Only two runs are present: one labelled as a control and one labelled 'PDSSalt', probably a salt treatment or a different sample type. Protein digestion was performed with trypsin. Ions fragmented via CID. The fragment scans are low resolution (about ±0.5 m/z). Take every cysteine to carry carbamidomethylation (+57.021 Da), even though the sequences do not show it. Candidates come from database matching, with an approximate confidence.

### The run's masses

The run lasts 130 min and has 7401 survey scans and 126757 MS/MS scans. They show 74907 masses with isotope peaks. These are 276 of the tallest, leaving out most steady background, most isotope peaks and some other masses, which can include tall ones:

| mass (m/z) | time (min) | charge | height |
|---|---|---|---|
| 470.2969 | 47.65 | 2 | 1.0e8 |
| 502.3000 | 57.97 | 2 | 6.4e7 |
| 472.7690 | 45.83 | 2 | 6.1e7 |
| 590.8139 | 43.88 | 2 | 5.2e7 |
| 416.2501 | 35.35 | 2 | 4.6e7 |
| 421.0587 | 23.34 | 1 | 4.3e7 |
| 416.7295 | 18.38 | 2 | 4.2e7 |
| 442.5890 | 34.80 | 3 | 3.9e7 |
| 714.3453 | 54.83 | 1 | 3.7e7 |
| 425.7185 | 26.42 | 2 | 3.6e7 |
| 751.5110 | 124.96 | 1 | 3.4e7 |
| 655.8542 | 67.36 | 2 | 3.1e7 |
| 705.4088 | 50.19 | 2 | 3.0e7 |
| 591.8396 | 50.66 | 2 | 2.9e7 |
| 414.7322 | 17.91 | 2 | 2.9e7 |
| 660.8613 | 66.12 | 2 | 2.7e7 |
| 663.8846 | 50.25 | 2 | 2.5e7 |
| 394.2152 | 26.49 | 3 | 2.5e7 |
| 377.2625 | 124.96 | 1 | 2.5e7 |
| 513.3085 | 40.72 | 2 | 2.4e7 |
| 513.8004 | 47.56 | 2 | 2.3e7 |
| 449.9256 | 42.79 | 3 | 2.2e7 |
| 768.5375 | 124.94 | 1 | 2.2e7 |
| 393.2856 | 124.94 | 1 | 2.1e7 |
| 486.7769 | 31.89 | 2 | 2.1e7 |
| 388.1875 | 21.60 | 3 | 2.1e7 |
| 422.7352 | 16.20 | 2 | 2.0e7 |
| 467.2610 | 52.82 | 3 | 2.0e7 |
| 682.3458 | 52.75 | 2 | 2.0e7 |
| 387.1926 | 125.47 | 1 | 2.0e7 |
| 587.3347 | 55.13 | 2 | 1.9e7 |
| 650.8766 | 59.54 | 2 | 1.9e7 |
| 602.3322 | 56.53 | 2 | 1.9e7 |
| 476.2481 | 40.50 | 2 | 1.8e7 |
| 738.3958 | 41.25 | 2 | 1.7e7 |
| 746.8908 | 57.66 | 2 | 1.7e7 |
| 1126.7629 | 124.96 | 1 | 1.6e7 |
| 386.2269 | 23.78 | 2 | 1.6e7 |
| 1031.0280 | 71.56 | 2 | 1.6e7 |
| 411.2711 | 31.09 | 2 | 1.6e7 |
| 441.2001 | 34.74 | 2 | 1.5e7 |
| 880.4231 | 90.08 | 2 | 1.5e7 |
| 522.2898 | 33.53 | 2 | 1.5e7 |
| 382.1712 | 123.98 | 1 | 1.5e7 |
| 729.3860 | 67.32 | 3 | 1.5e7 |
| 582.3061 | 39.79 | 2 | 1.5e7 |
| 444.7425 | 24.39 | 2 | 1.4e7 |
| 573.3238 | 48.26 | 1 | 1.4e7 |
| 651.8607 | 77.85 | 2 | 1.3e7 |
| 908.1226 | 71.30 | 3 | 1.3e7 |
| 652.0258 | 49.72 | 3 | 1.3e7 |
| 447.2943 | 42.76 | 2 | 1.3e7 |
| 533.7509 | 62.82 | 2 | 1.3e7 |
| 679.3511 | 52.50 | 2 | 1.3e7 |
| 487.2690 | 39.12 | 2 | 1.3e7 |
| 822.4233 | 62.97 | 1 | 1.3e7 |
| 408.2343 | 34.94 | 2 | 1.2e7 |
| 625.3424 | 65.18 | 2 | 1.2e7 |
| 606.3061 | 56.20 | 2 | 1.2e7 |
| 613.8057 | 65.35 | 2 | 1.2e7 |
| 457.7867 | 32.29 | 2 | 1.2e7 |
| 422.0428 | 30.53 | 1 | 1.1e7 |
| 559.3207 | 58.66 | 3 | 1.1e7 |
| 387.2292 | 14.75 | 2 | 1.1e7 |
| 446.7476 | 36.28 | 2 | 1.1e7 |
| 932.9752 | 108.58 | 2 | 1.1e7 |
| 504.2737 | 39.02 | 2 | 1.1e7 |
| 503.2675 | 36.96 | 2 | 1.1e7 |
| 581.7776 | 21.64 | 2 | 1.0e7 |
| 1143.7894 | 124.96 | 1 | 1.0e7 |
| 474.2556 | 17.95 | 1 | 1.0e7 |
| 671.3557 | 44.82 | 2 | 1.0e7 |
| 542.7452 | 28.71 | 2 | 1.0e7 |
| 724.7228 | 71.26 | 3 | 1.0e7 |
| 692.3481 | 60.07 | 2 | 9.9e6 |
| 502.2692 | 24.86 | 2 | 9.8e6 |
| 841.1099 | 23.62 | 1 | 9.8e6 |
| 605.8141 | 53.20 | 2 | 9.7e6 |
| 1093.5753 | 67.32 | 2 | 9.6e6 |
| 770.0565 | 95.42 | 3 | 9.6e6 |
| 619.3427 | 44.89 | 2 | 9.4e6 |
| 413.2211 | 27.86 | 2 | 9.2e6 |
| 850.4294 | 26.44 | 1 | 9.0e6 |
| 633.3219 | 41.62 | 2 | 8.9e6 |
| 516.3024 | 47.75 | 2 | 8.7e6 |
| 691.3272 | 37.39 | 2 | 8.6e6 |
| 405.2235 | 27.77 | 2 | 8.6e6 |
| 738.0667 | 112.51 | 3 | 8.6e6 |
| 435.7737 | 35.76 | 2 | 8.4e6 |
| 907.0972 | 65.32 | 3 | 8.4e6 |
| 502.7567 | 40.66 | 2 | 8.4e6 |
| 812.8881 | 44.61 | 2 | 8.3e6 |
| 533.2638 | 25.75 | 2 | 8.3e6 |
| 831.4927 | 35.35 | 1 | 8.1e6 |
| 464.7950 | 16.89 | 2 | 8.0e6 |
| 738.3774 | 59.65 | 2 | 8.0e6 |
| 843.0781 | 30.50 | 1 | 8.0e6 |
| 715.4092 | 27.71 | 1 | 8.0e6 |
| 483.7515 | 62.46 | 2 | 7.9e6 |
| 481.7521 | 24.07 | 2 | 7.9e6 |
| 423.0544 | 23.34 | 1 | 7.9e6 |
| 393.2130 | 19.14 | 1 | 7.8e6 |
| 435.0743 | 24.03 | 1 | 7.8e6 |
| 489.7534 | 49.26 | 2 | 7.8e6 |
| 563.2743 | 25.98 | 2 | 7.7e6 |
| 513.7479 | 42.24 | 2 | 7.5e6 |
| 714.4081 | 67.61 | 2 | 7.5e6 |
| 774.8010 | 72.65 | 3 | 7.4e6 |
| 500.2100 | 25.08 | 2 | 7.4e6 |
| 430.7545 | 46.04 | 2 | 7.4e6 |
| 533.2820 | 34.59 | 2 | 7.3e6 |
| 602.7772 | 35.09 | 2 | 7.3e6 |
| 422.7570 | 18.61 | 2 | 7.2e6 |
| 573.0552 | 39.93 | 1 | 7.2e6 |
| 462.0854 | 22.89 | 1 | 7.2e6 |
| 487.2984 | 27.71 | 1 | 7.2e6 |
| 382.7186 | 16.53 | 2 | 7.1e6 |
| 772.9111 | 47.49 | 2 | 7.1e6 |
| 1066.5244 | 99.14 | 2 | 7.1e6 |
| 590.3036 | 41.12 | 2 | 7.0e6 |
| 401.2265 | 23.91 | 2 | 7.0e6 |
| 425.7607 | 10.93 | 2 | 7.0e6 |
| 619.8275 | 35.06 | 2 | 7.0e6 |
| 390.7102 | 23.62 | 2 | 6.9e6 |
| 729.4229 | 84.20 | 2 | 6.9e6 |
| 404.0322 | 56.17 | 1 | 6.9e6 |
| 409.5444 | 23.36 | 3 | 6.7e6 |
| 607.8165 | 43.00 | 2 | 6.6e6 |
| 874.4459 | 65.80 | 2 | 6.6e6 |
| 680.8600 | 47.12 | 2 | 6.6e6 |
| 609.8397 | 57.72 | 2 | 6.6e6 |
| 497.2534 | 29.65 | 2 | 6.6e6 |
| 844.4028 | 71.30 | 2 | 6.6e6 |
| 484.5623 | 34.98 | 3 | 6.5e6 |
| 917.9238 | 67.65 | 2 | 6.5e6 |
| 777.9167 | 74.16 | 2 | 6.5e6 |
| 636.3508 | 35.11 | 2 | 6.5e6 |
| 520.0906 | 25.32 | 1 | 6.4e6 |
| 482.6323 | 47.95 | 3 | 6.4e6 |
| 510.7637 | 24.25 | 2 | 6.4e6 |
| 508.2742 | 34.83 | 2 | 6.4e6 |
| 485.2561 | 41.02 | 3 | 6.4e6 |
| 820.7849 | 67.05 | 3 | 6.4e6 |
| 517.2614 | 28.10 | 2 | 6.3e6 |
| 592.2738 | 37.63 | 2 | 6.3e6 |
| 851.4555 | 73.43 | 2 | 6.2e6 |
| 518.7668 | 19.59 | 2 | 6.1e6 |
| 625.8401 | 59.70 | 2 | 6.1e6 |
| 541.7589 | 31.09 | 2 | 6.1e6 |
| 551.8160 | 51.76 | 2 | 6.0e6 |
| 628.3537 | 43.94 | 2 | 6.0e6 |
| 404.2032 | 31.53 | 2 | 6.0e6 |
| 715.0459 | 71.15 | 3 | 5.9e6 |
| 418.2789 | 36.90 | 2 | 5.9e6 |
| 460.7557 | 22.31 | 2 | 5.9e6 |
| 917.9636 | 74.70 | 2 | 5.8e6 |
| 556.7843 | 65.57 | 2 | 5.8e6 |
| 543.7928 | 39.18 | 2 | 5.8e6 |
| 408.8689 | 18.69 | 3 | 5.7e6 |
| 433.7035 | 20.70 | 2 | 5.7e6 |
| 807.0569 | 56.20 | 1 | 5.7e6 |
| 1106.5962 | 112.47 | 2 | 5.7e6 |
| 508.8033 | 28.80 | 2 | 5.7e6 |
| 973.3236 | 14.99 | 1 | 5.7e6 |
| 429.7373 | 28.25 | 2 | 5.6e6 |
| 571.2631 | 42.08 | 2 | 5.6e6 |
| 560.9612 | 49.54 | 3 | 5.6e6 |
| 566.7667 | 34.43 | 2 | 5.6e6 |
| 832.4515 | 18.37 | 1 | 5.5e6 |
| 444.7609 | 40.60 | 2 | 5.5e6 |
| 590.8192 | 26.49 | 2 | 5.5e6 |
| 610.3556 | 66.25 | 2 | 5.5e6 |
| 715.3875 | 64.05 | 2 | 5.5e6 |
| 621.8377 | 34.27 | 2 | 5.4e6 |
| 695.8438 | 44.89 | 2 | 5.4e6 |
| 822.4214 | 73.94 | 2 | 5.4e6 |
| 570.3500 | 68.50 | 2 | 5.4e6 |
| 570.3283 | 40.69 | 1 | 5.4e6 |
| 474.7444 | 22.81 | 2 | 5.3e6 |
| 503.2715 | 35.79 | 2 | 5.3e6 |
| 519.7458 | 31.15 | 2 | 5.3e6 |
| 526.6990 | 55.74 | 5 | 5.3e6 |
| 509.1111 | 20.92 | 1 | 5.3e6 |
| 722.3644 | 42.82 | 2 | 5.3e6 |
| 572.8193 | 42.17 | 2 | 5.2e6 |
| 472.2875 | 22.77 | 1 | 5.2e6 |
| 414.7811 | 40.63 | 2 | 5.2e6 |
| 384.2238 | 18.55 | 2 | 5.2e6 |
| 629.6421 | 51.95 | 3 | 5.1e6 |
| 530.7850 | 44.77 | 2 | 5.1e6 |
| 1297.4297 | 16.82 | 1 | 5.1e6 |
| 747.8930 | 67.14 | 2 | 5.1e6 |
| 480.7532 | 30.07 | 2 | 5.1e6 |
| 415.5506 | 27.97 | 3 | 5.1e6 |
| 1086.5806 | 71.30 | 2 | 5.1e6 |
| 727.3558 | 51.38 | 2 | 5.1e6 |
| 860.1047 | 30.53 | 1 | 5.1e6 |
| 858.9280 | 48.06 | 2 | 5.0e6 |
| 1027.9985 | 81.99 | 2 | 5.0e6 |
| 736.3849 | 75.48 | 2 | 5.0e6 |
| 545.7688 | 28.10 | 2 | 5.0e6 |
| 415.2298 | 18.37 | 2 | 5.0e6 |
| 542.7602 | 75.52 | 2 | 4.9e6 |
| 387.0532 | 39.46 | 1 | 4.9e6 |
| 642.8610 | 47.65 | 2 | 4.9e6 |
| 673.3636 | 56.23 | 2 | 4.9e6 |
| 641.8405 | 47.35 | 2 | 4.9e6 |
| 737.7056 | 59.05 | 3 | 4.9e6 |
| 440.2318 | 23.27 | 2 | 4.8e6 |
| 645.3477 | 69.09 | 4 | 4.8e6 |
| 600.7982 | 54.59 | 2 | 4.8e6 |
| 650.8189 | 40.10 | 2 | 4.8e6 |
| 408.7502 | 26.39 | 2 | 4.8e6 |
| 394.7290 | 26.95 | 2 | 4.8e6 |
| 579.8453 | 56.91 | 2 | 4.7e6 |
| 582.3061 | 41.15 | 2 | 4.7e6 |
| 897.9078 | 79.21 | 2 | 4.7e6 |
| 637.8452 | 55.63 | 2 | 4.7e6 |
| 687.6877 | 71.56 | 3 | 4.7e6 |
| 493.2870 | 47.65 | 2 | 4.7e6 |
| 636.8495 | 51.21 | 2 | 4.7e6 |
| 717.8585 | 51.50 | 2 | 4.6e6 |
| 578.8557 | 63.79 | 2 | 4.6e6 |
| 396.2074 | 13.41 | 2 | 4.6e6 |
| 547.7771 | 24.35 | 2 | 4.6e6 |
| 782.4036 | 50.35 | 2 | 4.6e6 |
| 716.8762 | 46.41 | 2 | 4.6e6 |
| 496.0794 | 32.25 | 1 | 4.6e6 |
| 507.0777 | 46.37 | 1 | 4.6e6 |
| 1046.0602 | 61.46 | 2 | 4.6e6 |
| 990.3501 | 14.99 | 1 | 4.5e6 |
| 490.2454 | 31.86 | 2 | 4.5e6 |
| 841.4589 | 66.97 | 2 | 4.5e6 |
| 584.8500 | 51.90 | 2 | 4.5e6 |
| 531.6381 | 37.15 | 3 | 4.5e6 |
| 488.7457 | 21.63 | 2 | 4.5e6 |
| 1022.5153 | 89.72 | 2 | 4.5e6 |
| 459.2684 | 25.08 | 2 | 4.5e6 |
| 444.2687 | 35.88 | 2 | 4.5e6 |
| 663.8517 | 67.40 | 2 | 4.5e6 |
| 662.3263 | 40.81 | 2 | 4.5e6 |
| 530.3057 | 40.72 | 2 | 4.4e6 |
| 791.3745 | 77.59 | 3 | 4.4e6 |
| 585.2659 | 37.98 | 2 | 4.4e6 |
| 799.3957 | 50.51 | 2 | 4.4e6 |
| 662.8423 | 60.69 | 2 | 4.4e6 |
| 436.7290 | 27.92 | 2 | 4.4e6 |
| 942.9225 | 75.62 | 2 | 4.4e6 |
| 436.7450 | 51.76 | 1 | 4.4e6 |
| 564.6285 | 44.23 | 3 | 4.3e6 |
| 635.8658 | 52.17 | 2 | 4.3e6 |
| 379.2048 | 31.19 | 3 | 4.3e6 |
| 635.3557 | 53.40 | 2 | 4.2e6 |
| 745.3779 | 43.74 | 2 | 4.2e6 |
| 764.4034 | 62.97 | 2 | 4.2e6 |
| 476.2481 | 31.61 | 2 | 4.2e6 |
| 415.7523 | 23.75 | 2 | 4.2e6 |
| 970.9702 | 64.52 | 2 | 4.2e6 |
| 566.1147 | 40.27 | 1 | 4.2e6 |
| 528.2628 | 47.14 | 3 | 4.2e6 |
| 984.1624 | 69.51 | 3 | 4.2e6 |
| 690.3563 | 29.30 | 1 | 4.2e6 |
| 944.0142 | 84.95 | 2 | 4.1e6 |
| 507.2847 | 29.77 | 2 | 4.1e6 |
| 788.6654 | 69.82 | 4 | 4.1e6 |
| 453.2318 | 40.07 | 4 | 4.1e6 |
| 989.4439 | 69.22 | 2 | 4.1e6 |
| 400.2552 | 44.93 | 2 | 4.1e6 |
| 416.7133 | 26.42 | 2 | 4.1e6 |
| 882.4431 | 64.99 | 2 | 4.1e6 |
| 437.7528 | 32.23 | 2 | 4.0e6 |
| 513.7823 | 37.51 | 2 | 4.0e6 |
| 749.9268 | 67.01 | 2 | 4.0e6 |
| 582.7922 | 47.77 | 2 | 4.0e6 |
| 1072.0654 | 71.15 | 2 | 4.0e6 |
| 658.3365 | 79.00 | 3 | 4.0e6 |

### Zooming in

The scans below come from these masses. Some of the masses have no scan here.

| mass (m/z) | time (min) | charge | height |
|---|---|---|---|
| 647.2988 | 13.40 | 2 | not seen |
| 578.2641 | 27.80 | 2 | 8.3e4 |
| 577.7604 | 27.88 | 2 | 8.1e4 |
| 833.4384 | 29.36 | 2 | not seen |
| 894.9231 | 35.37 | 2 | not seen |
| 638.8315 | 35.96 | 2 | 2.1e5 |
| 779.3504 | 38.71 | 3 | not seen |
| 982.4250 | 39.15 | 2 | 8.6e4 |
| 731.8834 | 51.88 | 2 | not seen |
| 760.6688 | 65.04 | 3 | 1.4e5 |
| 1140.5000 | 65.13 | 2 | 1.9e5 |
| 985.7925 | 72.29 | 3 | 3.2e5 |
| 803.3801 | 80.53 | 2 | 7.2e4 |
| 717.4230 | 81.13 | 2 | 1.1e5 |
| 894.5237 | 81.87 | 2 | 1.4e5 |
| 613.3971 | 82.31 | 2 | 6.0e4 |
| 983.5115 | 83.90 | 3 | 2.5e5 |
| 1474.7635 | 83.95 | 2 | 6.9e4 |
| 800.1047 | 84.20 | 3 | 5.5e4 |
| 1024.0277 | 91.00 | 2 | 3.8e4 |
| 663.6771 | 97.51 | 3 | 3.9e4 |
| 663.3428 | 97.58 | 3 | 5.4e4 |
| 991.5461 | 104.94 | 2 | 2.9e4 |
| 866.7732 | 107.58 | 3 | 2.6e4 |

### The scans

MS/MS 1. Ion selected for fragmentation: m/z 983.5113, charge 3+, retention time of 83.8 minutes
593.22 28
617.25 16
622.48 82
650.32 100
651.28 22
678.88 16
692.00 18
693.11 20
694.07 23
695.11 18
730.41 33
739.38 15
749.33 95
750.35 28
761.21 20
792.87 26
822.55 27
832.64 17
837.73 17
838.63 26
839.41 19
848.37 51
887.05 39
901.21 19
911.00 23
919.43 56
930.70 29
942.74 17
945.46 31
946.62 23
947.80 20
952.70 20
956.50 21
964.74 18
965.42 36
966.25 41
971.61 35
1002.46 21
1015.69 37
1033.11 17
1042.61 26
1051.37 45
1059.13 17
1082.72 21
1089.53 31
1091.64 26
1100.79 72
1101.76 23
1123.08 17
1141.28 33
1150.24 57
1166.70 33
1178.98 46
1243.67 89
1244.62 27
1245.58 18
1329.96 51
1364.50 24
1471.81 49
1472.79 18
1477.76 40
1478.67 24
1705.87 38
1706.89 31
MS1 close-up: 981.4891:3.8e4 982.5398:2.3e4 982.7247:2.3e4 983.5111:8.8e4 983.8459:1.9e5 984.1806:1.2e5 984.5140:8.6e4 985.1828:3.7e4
Labelled peaks: y6 (593.22); b5 (617.25); y13²⁺ (622.48); y7 (650.32); y7+i (651.28); y14²⁺ (678.88); b14-H2O²⁺ (730.41); b14²⁺ (739.38); y8 (749.33); y8+i (750.35); y16²⁺ (792.87); y9 (848.37); y18²⁺ (887.05); y10 (919.43); y19²⁺ (930.70); b8 (945.46); b8+i (946.62); b18²⁺ (966.25); b9 or y21²⁺ (1002.46); b19²⁺ (1015.69); b20²⁺ (1051.37); y22²⁺ (1059.13); b10 (1089.53); b21-H2O²⁺ (1091.64); b21²⁺ (1100.79); y23²⁺ (1123.08); b22-H2O²⁺ (1141.28); b22²⁺ (1150.24); y24²⁺ (1166.70); b23²⁺ (1178.98); y13 (1243.67); y13+i (1244.62); b26²⁺ (1329.96); y15 (1471.81); y15+i (1472.79); b14 (1477.76); b14+i (1478.67); b16 (1705.87); b16+i (1706.89)
ID: LQDIFSQLGSSSTIDLPQVAVVGSQSSGK [99%]

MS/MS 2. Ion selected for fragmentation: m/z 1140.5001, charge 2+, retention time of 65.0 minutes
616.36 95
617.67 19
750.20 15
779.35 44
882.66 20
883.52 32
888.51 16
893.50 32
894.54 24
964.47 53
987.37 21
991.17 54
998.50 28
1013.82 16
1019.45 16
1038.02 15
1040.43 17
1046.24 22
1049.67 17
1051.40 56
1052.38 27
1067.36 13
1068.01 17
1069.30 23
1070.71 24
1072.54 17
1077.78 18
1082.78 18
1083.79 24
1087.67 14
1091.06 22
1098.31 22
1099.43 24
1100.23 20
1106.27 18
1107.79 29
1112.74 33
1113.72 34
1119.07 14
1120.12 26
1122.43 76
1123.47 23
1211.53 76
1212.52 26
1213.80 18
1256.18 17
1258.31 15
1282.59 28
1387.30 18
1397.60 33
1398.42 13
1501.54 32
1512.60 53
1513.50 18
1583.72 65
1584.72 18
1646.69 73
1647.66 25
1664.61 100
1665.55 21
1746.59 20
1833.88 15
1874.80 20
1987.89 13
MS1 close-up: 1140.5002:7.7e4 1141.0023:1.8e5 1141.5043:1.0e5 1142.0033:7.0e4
Labelled peaks: y5 (616.36); y6 (779.35); b8 (883.52); y7 (893.50); y8 (964.47); y17²⁺ (991.17); b9 (998.50); y18²⁺ (1040.43); y9 or b10-H2O (1051.40); b10 (1069.30); y10 (1211.53); y10+i (1212.52); y11 (1282.59); y12 (1397.60); y12+i (1398.42); b14 (1501.54); y13 (1512.60); y13+i (1513.50); y14 (1583.72); y14+i (1584.72); b15-H2O (1646.69); b15-H2O+i (1647.66); b15 (1664.61); b15+i (1665.55); y15 (1746.59); y16 (1833.88); b17 (1874.80); b18-H2O (1987.89)
ID: EAVFSYADDACSANYPLMQK [99%]

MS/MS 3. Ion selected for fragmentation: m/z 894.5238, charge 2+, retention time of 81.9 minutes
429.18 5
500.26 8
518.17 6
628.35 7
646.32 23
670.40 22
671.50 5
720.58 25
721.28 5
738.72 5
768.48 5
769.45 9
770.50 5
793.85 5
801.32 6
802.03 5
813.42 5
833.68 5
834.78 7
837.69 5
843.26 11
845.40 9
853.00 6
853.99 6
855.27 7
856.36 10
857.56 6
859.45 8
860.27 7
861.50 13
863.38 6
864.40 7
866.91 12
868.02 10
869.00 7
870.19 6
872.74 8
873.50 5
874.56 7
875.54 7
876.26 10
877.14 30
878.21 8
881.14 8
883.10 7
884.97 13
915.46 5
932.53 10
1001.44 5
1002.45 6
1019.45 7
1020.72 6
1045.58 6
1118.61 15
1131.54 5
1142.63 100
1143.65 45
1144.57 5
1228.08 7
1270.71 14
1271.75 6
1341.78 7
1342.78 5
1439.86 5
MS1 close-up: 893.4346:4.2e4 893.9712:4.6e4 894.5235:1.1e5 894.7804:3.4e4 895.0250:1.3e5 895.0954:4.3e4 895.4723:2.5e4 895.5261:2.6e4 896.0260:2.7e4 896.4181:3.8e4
Labelled peaks: b4-H2O (429.18); b5-H2O (500.26); b5 (518.17); b6-H2O (628.35); b6 (646.32); y6 (670.40); y7 (769.45); y7+i (770.50); b8 (856.36); y8-NH3 (915.46); y8 (932.53); b9-H2O (1001.44); b9-NH3 (1002.45); b9 (1019.45); y9 (1045.58); b10 (1118.61); y10 (1142.63); y10+i (1143.65); y11 (1270.71); y11+i (1271.75); y12 (1341.78); y12+i (1342.78)
ID: SVLFAQPIYVPVLVSR [99%]

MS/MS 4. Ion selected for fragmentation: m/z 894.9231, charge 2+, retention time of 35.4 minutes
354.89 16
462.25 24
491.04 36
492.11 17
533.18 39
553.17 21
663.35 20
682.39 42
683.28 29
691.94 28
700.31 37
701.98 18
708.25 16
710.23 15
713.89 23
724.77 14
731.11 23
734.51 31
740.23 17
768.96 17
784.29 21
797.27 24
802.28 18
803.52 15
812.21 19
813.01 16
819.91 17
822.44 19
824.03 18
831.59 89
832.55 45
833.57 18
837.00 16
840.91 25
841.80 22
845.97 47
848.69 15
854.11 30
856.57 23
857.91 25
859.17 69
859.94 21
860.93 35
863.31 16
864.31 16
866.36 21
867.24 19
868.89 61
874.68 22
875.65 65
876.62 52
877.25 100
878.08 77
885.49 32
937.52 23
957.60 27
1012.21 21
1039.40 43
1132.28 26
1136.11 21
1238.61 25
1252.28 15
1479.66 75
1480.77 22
Labelled peaks: b5-H2O (462.25); b6-H2O (533.18); y4 (553.17); y5 (682.39); y15²⁺ (734.51); y6 (797.27); b10 (864.31); precursor-H2O²⁺ (885.49); y10 (1039.40); y12 (1238.61); b16 (1479.66); b16+i (1480.77)
ID: [Gln->pyro-Glu]-QPIGTAAQGGGADEKDYK [99%]

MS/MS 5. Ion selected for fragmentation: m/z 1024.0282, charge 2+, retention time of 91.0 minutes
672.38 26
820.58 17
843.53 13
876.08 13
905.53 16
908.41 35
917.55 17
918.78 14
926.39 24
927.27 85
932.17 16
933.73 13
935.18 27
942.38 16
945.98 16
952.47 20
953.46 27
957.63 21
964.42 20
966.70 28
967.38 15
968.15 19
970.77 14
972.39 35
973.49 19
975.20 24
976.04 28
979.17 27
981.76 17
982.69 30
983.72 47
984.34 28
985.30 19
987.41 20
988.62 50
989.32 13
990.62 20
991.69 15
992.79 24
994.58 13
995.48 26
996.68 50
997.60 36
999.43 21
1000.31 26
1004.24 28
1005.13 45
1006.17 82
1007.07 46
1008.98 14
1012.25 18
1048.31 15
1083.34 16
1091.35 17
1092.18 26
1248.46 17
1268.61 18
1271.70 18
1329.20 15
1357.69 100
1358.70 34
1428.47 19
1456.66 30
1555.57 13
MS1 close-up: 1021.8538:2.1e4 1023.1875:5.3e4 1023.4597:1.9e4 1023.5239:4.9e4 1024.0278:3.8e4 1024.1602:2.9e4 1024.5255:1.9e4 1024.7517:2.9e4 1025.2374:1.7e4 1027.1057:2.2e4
Labelled peaks: no assignments
ID: not identified

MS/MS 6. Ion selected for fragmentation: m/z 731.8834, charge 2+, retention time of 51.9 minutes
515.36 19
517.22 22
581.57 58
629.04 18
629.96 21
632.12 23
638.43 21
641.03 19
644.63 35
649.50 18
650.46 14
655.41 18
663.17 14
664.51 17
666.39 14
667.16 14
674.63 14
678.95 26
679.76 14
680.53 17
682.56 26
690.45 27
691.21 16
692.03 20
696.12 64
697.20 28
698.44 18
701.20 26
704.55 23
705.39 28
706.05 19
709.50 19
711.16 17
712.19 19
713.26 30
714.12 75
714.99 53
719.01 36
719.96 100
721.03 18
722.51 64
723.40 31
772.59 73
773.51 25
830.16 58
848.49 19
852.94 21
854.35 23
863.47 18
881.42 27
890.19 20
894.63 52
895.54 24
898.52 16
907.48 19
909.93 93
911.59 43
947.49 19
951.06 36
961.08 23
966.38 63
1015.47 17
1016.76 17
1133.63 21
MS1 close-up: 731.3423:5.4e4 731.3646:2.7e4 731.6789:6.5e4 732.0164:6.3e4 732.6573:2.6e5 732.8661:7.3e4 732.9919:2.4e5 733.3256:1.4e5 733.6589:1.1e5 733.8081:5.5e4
Labelled peaks: b4 (515.36); b6 (713.26); precursor-H2O²⁺ (722.51); y8 (848.49); y9 (947.49); y10 (1133.63)
ID: SQIWVVEDGTVTK picked at isotope +1 [30%]

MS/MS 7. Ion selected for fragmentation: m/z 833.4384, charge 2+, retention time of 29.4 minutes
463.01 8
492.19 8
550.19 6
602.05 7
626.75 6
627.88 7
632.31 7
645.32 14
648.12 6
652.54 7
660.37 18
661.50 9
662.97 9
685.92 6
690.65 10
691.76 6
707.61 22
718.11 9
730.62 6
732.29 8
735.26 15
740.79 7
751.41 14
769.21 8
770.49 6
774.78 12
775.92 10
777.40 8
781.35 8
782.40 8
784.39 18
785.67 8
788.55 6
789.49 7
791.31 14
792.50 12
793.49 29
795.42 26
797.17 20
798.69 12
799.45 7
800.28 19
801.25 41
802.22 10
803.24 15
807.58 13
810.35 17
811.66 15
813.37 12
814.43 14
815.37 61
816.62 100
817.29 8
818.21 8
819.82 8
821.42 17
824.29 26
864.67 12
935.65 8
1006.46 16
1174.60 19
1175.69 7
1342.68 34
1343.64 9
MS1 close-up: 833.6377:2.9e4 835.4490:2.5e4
Labelled peaks: b5 (492.19); a7 (632.31); b7 (660.37); b7+i (661.50); y17²⁺ (707.61); b9-H2O (784.39); y9 (793.49); precursor-H2O²⁺ (824.29); y10 (864.67); y11 (935.65); y12 (1006.46); y14 (1174.60); y14+i (1175.69); y16 (1342.68); y16+i (1343.64)
ID: DHAPAPAAAAPAPAAAAPK [90%]

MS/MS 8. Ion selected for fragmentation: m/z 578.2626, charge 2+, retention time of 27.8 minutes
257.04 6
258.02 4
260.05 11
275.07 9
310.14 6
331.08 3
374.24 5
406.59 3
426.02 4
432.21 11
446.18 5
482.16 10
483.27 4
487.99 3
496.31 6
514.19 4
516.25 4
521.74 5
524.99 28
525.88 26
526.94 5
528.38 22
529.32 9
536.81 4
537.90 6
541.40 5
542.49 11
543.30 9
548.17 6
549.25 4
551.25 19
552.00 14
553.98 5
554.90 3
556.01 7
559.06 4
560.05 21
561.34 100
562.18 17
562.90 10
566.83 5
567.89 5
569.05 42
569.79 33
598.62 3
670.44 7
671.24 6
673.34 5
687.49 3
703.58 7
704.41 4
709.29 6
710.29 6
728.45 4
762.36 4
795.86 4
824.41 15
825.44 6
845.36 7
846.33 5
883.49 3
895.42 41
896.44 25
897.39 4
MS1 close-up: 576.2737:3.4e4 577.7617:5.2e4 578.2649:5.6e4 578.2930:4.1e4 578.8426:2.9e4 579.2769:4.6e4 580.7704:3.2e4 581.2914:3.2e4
Labelled peaks: b2 (260.05); y2 (310.14); b3 (331.08); b4 (446.18); y4 (482.16); y10²⁺ (528.38); precursor-H2O²⁺ (569.05); b7 (673.34); y7 (709.29); y8 (824.41); y8+i (825.44); b9 (845.36); b9+i (846.33); y9 (895.42); y9+i (896.44)
ID: VCADGAVGDYK picked at isotope +1 [99%]

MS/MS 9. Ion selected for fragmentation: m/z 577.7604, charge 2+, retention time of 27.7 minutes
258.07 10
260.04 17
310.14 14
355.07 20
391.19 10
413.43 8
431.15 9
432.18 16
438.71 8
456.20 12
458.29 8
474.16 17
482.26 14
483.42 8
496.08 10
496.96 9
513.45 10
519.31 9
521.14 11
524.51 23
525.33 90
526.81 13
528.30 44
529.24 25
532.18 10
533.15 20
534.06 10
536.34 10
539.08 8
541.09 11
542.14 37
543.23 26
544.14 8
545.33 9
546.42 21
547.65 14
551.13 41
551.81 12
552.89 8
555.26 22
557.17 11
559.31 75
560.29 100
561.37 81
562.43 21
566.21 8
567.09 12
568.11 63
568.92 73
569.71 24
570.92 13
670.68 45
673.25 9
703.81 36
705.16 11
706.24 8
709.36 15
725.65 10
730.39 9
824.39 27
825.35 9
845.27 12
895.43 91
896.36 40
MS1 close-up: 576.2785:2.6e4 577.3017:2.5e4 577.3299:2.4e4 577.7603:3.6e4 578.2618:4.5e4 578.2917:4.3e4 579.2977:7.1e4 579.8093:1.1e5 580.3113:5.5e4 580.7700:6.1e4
Labelled peaks: b2 (260.04); y2 (310.14); y4 (482.26); y10²⁺ (528.30); precursor-H2O²⁺ (568.92); b7 (673.25); y7 (709.36); b8 (730.39); y8 (824.39); y8+i (825.35); b9 (845.27); y9 (895.43); y9+i (896.36)
ID: VCADGAVGDYK [99%]

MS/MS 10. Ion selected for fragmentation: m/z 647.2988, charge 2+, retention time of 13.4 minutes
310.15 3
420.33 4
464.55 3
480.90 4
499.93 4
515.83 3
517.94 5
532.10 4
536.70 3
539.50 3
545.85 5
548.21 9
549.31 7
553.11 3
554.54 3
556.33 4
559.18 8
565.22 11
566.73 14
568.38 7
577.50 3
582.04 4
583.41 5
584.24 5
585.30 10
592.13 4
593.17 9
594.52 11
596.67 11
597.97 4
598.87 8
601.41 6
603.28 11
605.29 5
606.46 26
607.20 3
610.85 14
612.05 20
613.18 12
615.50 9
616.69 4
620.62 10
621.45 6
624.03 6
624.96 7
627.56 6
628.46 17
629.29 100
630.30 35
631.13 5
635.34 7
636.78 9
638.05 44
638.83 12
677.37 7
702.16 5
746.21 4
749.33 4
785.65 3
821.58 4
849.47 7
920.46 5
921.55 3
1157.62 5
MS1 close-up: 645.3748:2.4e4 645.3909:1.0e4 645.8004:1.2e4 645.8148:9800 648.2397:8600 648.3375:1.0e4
Labelled peaks: y4 (420.33); y6 (548.21); precursor-H2O²⁺ (638.05); y7 (677.37); b8 (746.21); y9 (849.47); y10 (920.46); y10+i (921.55)
ID: GTSQATAEGASGEK [98%]

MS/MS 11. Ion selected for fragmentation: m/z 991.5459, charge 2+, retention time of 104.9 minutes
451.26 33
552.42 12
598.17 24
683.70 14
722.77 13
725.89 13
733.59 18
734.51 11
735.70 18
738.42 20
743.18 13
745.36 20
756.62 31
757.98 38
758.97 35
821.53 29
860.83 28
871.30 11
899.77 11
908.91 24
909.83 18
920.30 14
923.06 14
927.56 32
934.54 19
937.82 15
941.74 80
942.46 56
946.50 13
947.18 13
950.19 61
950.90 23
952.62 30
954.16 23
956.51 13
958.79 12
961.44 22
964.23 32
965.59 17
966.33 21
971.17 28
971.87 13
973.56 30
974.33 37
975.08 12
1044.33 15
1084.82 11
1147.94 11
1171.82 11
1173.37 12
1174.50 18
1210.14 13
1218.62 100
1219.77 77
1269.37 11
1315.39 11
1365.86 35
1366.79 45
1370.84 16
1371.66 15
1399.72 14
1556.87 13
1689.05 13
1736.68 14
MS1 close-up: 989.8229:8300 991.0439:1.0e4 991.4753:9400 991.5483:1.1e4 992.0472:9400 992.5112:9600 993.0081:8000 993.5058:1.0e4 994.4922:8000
Labelled peaks: b4-H2O (451.26); b5-H2O (598.17); y11²⁺ (683.70); y6 (733.59); b6-H2O (745.36); y13²⁺ (821.53); b8 (973.56); y10 (1218.62); y10+i (1219.77); y11 (1365.86); b13-H2O (1556.87)
ID: EPIEFFPIFQNLVIFK picked at isotope +1 [85%]

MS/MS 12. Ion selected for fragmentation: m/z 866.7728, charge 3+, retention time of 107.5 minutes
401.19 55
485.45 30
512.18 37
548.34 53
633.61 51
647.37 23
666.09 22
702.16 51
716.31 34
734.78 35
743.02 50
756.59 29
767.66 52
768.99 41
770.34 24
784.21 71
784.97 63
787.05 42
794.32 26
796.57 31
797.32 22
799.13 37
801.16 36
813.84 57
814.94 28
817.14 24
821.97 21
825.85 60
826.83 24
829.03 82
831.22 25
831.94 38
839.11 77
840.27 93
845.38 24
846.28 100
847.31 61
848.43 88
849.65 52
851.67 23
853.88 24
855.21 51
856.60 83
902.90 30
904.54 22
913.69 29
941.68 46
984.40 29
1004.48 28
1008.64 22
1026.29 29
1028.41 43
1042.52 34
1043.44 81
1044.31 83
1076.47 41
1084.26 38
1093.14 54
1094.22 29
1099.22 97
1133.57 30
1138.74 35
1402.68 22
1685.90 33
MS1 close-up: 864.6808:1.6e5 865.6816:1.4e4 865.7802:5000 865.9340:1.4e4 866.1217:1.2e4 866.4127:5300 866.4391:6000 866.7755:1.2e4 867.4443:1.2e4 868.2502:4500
Labelled peaks: y3 (401.19); b5 (512.18); y4 (548.34); b15²⁺ (702.16); b7 (716.31); y12²⁺ (743.02); y7 (904.54); y17²⁺ (941.68); b11 (1042.52); y19²⁺ (1043.44); y20²⁺ (1093.14); b21²⁺ (1099.22); b22-H2O²⁺ (1138.74); b15 (1402.68)
ID: LADLVGFGVAVATGMQYLENFPER picked at isotope +1 [90%]

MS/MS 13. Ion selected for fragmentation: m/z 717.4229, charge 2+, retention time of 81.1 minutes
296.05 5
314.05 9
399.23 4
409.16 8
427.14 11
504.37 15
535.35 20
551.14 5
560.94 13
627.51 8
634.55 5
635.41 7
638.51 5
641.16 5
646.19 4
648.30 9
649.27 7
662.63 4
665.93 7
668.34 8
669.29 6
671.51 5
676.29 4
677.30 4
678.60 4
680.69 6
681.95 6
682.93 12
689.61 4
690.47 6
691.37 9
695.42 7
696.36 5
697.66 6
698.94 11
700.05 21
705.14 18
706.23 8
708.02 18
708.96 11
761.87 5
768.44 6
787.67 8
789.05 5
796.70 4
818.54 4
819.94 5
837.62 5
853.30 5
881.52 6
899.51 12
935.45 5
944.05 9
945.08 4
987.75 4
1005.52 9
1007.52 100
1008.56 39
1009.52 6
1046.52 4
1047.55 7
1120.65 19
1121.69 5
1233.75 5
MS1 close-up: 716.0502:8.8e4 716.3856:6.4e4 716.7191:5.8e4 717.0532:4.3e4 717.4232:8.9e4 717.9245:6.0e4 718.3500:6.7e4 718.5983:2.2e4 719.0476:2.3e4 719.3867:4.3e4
Labelled peaks: b3-H2O (296.05); b3 (314.05); a4 (399.23); b4-H2O (409.16); b4 (427.14); y8²⁺ (504.37); y4 (535.35); y9²⁺ (560.94); y5 (648.30); b7-H2O (768.44); b8-H2O (881.52); b8 (899.51); y8 (1007.52); y8+i (1008.56); b9 (1046.52); y9 (1120.65); y9+i (1121.69); y10 (1233.75)
ID: EAILPYVLFIQK [99%]

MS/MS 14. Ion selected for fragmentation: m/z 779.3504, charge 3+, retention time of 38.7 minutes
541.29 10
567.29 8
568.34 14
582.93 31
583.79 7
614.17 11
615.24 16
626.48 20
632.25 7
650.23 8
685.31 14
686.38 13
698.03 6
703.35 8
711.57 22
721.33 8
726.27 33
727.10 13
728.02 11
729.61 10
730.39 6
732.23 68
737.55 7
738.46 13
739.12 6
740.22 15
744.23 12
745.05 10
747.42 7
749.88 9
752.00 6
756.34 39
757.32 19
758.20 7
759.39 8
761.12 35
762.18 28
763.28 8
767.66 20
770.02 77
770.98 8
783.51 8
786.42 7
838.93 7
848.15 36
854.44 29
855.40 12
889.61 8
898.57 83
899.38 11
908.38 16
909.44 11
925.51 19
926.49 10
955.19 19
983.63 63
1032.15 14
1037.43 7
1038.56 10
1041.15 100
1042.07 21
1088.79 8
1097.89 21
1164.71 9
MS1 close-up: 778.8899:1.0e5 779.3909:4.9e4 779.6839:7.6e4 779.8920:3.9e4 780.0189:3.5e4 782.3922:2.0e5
Labelled peaks: b6 (541.29); y21³⁺ (732.23); b8-H2O (738.46); y14²⁺ (740.22); b8 (756.34); b8+i (757.32); y16-H2O²⁺ (838.93); y16²⁺ (848.15); y17²⁺ (898.57); y18²⁺ (955.19); y19²⁺ (983.63); y20²⁺ (1041.15)
ID: AAIDGLTNTEDDDGKEN[Deamidated]GDASVK [60%]; or AAIDGLTN[Deamidated]TEDDDGKENGDASVK [10%]
The fragments leave the site open.

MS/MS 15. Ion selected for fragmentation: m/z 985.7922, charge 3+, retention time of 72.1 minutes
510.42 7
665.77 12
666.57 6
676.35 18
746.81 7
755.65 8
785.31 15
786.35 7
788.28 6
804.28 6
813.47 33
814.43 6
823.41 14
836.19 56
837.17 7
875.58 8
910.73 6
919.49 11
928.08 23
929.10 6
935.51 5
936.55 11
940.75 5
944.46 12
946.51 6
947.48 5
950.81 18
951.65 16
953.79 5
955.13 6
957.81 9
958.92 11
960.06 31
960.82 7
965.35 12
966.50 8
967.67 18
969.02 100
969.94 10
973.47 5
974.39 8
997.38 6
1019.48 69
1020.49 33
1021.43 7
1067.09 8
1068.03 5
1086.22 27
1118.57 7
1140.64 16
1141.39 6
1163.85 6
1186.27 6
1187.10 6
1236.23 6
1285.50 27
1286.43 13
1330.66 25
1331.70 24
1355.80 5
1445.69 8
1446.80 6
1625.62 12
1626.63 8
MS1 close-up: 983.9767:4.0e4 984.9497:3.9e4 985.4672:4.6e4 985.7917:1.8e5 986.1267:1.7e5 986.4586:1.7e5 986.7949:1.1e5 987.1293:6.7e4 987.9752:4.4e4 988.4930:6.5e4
Labelled peaks: y8²⁺ (510.42); y11²⁺ (665.77); y5 (676.35); b17-H2O²⁺ (746.81); b17²⁺ (755.65); b8 (785.31); b8+i (786.35); b18-H2O²⁺ (804.28); b18²⁺ (813.47); y6 (823.41); y15²⁺ (836.19); b20²⁺ (919.49); b21-H2O²⁺ (960.06); b21²⁺ (969.02); b10 (997.38); y8 (1019.48); y8+i (1020.49); b23²⁺ (1067.09); y21²⁺ (1086.22); y9 (1118.57); b24²⁺ (1140.64); b14 (1285.50); b14+i (1286.43); y11 (1330.66); y11+i (1331.70); b27²⁺ (1355.80); y12 (1445.69); y12+i (1446.80); b18 (1625.62); b18+i (1626.63)
ID: GGQDEAARPDGSGSPGADPDVPVFPFWAR [90%]

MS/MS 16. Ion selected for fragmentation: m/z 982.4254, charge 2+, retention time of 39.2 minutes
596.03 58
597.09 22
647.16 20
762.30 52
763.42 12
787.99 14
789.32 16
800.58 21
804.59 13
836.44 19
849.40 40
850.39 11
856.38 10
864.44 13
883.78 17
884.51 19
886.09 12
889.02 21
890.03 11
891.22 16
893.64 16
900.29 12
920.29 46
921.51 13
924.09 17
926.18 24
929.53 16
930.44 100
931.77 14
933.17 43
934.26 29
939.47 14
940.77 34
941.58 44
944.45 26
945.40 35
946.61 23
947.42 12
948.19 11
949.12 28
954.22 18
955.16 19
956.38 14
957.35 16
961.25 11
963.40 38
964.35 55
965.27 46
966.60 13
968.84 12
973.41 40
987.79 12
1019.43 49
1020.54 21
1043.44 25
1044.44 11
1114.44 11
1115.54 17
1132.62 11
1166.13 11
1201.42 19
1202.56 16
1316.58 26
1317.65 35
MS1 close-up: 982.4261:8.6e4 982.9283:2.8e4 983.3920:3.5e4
Labelled peaks: b6 (647.16); y7 (762.30); y7+i (763.42); y8 (849.40); y8+i (850.39); y9 (920.29); b9 (944.45); y10 (1019.43); y10+i (1020.54); b10 (1043.44); b10+i (1044.44); b11 (1114.44); y11-NH3 (1115.54); y11 (1132.62); b12 (1201.42); y13 (1316.58)
ID: DEEGTDPSIVASPDSSDNK picked at isotope +1 [90%]

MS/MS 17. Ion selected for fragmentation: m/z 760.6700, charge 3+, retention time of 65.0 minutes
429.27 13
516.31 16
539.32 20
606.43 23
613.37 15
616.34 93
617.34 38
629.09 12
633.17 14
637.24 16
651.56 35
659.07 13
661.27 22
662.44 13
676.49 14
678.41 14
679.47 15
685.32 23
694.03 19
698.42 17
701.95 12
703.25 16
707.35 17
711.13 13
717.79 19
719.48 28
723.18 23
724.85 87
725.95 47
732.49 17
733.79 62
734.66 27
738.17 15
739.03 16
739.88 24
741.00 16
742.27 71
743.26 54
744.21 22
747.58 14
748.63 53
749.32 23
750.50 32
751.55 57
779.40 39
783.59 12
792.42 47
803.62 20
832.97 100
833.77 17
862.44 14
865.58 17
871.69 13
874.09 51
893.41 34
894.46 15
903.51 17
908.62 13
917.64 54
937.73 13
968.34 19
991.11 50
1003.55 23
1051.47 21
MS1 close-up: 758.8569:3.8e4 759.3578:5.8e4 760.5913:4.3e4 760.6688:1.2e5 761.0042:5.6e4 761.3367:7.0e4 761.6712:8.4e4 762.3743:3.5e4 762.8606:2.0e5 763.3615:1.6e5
Same neutral mass as scan 2, at another charge and at about the same time. Recurring here: scan 2's y5, y6, y7 and y17²⁺.
Labelled peaks: b4-H2O (429.27); b5-H2O (516.31); y10²⁺ or b11-H2O²⁺ (606.43); y5 (616.34); y5+i (617.34); b12²⁺ (659.07); b14-H2O²⁺ (742.27); b14²⁺ (751.55); y6 (779.40); y14²⁺ (792.42); b15²⁺ (832.97); y15²⁺ (874.09); y7 (893.41); y7+i (894.46); y16²⁺ (917.64); y17²⁺ (991.11); b18²⁺ (1003.55); y9 (1051.47)
ID: EAVFSYADDACSANYPLMQK [90%]

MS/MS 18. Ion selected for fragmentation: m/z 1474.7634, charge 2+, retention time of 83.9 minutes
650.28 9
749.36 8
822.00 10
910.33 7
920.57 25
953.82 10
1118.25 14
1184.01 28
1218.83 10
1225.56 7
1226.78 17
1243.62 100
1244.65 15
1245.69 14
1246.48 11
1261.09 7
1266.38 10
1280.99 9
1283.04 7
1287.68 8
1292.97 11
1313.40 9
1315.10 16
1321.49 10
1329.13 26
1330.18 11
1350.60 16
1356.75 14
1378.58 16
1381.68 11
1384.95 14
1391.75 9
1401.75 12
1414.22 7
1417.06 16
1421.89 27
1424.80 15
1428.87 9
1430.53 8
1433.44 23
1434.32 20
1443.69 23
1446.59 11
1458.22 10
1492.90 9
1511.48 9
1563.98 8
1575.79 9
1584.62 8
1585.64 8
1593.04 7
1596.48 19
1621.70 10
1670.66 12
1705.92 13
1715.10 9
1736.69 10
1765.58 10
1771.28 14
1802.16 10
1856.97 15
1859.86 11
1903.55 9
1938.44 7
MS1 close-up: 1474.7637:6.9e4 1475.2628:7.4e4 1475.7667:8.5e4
Same neutral mass as scan 1, at another charge and at about the same time. Recurring here: scan 1's b16, y7, y8 and y13.
Labelled peaks: y7 (650.28); y8 (749.36); y13-H2O (1225.56); y13 (1243.62); y13+i (1244.65); y14 (1356.75); b15-NH3 (1575.79); y16 (1584.62); y16+i (1585.64); b15 (1593.04); b16 (1705.92); y19 (1859.86)
ID: LQDIFSQLGSSSTIDLPQVAVVGSQSSGK [60%]

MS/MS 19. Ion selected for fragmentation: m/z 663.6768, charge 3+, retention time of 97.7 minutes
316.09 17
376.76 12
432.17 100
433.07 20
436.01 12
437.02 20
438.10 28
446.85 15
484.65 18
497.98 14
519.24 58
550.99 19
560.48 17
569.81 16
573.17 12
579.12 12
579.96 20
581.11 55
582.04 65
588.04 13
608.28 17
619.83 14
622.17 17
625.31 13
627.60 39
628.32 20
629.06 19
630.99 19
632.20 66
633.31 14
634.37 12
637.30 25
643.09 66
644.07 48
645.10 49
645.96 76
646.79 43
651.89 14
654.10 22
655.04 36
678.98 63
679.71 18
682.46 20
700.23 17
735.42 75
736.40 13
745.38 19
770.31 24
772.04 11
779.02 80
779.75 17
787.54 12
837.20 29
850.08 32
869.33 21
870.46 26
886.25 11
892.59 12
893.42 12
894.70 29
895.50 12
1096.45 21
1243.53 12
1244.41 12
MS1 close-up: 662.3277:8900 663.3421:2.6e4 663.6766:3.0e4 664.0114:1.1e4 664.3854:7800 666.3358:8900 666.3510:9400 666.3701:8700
Labelled peaks: b3 (316.09); y3 (432.17); y3+i (433.07); y7²⁺ (446.85); b9²⁺ (484.65); y4 (519.24); y9²⁺ (560.48); b11²⁺ (622.17); y5 (632.20); y5+i (633.31); b12²⁺ (678.98); b13²⁺ (735.42); y6 (745.38); b7 (770.31); b14²⁺ (779.02); y14²⁺ (837.20); b15-H2O²⁺ (850.08); b8 (869.33); y15²⁺ (894.70); b10 (1096.45); b11 (1243.53); b11+i (1244.41)
ID: SLDPEDIVVQFIISCPR picked at isotope +1 [99%]

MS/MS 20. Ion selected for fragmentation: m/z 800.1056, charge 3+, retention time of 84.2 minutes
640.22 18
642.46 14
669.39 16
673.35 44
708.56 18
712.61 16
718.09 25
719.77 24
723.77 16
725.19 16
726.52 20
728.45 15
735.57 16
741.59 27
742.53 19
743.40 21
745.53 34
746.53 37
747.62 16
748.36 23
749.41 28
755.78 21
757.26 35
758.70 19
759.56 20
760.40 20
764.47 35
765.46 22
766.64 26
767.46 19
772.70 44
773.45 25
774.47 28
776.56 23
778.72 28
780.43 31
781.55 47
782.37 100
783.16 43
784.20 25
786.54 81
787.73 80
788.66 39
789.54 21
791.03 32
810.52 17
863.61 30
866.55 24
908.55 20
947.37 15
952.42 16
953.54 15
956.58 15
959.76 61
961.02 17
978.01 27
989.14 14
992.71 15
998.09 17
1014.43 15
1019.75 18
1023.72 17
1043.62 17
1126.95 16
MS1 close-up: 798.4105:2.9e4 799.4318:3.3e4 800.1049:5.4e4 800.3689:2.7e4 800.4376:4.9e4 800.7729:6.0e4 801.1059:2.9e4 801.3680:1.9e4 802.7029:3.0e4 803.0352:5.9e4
Labelled peaks: y6 (673.35); b13²⁺ (757.26); b7 (780.43); y7 (786.54); b15²⁺ (863.61); y15²⁺ (866.55); b8 (908.55); y16²⁺ (959.76); y9 (1014.43); y17²⁺ (1023.72)
ID: VGPVQWLKPYTDEVLVELGQK [99%]

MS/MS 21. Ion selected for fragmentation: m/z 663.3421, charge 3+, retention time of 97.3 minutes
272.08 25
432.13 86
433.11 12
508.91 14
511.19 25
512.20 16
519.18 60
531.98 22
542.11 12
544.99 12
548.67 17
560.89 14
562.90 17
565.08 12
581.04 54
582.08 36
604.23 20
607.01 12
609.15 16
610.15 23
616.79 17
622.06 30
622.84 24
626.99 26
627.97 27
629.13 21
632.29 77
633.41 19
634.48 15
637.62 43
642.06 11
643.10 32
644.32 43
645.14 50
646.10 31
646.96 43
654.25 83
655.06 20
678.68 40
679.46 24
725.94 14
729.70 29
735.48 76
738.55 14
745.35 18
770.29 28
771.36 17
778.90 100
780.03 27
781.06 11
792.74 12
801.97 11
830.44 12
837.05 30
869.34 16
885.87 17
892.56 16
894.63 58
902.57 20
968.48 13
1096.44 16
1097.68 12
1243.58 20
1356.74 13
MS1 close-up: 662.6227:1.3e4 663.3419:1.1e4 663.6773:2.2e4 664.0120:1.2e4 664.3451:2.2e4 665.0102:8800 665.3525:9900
Labelled peaks: y2 (272.08); y3 (432.13); y3+i (433.11); y8²⁺ (511.19); y4 (519.18); b5 (542.11); b10²⁺ (548.67); y5 (632.29); y5+i (633.41); b12²⁺ (678.68); b13²⁺ (735.48); y6 (745.35); b7 (770.29); b7+i (771.36); b14²⁺ (778.90); y14²⁺ (837.05); b8 (869.34); y7 (892.56); y15²⁺ (894.63); b9 (968.48); b10 (1096.44); b11 (1243.58); b12 (1356.74)
ID: SLDPEDIVVQFIISCPR [99%]

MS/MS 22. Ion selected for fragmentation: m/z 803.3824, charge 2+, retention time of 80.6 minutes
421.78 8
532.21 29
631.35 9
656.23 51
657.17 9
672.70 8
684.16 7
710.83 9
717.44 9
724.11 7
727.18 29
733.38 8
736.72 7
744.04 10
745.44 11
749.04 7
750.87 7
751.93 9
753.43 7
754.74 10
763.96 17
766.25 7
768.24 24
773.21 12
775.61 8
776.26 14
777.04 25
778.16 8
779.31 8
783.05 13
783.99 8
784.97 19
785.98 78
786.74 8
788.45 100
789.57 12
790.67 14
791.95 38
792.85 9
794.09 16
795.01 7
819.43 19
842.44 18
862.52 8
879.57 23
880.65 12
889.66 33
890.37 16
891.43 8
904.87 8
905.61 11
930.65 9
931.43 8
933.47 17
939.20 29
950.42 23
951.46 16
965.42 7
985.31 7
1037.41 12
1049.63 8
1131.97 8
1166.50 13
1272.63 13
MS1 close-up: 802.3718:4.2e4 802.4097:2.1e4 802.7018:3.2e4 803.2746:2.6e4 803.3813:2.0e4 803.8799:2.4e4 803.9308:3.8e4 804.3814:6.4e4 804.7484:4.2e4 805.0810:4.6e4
Labelled peaks: y5 (656.23); y5+i (657.17); y6 (727.18); b7-NH3 (862.52); b7 (879.57); b7+i (880.65); y7 (890.37); y7+i (891.43); b8-NH3 (933.47); b8 (950.42); b8+i (951.46); y8 (1037.41); y9 (1166.50)
ID: NVLIEFYAPWCGH [60%]

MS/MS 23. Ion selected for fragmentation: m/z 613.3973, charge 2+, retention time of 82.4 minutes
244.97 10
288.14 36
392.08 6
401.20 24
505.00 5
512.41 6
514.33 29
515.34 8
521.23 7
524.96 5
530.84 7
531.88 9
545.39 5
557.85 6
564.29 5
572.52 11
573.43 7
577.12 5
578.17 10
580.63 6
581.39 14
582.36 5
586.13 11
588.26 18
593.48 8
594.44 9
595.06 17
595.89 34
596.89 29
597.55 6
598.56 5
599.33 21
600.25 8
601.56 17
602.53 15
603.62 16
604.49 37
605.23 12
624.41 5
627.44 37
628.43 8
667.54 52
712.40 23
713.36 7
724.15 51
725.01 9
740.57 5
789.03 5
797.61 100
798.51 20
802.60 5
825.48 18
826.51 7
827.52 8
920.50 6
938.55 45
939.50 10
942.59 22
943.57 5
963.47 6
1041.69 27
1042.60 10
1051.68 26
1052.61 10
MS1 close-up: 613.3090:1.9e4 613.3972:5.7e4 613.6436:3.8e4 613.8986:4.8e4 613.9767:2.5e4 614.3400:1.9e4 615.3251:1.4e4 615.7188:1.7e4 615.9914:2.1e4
Labelled peaks: y2 (288.14); y3 (401.20); y4 (514.33); y4+i (515.34); y9²⁺ (521.23); b6-H2O (581.39); b6-H2O+i (582.36); b6 (599.33); b6+i (600.25); precursor-H2O²⁺ (604.49); y5 (627.44); y5+i (628.43); b7 (712.40); b7+i (713.36); y6 (740.57); b8 (825.48); b8+i (826.51); y7 (827.52); b9-H2O (920.50); b9 (938.55); b9+i (939.50); y8 (942.59); y8+i (943.57); y9 (1041.69); y9+i (1042.60); b10 (1051.68); b10+i (1052.61)
ID: AIVDSIIILIR [99%]

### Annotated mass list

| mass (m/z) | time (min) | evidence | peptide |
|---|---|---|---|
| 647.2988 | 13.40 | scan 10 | GTSQATAEGASGEK |
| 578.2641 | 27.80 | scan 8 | VCADGAVGDYK picked at isotope +1 |
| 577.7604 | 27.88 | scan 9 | VCADGAVGDYK |
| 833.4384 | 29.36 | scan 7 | DHAPAPAAAAPAPAAAAPK |
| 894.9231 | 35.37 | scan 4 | [Gln->pyro-Glu]-QPIGTAAQGGGADEKDYK |
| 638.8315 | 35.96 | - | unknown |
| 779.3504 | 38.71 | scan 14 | AAIDGLTNTEDDDGKEN[Deamidated]GDASVK (uncertain) |
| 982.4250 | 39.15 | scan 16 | DEEGTDPSIVASPDSSDNK picked at isotope +1 |
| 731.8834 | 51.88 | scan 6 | SQIWVVEDGTVTK picked at isotope +1 (only a guess) |
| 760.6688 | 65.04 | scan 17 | EAVFSYADDACSANYPLMQK |
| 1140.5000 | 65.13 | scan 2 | EAVFSYADDACSANYPLMQK |
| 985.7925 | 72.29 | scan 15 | GGQDEAARPDGSGSPGADPDVPVFPFWAR |
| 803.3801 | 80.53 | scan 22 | NVLIEFYAPWCGH (uncertain) |
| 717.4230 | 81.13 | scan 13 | EAILPYVLFIQK |
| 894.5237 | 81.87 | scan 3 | SVLFAQPIYVPVLVSR |
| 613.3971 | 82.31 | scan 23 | AIVDSIIILIR |
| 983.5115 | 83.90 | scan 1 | LQDIFSQLGSSSTIDLPQVAVVGSQSSGK |
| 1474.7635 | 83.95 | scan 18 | LQDIFSQLGSSSTIDLPQVAVVGSQSSGK (uncertain) |
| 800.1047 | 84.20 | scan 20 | VGPVQWLKPYTDEVLVELGQK |
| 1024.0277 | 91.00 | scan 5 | unknown |
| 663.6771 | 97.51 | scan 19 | SLDPEDIVVQFIISCPR picked at isotope +1 |
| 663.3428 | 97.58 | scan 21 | SLDPEDIVVQFIISCPR |
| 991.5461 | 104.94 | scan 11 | EPIEFFPIFQNLVIFK picked at isotope +1 |
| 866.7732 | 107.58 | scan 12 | LADLVGFGVAVATGMQYLENFPER picked at isotope +1 |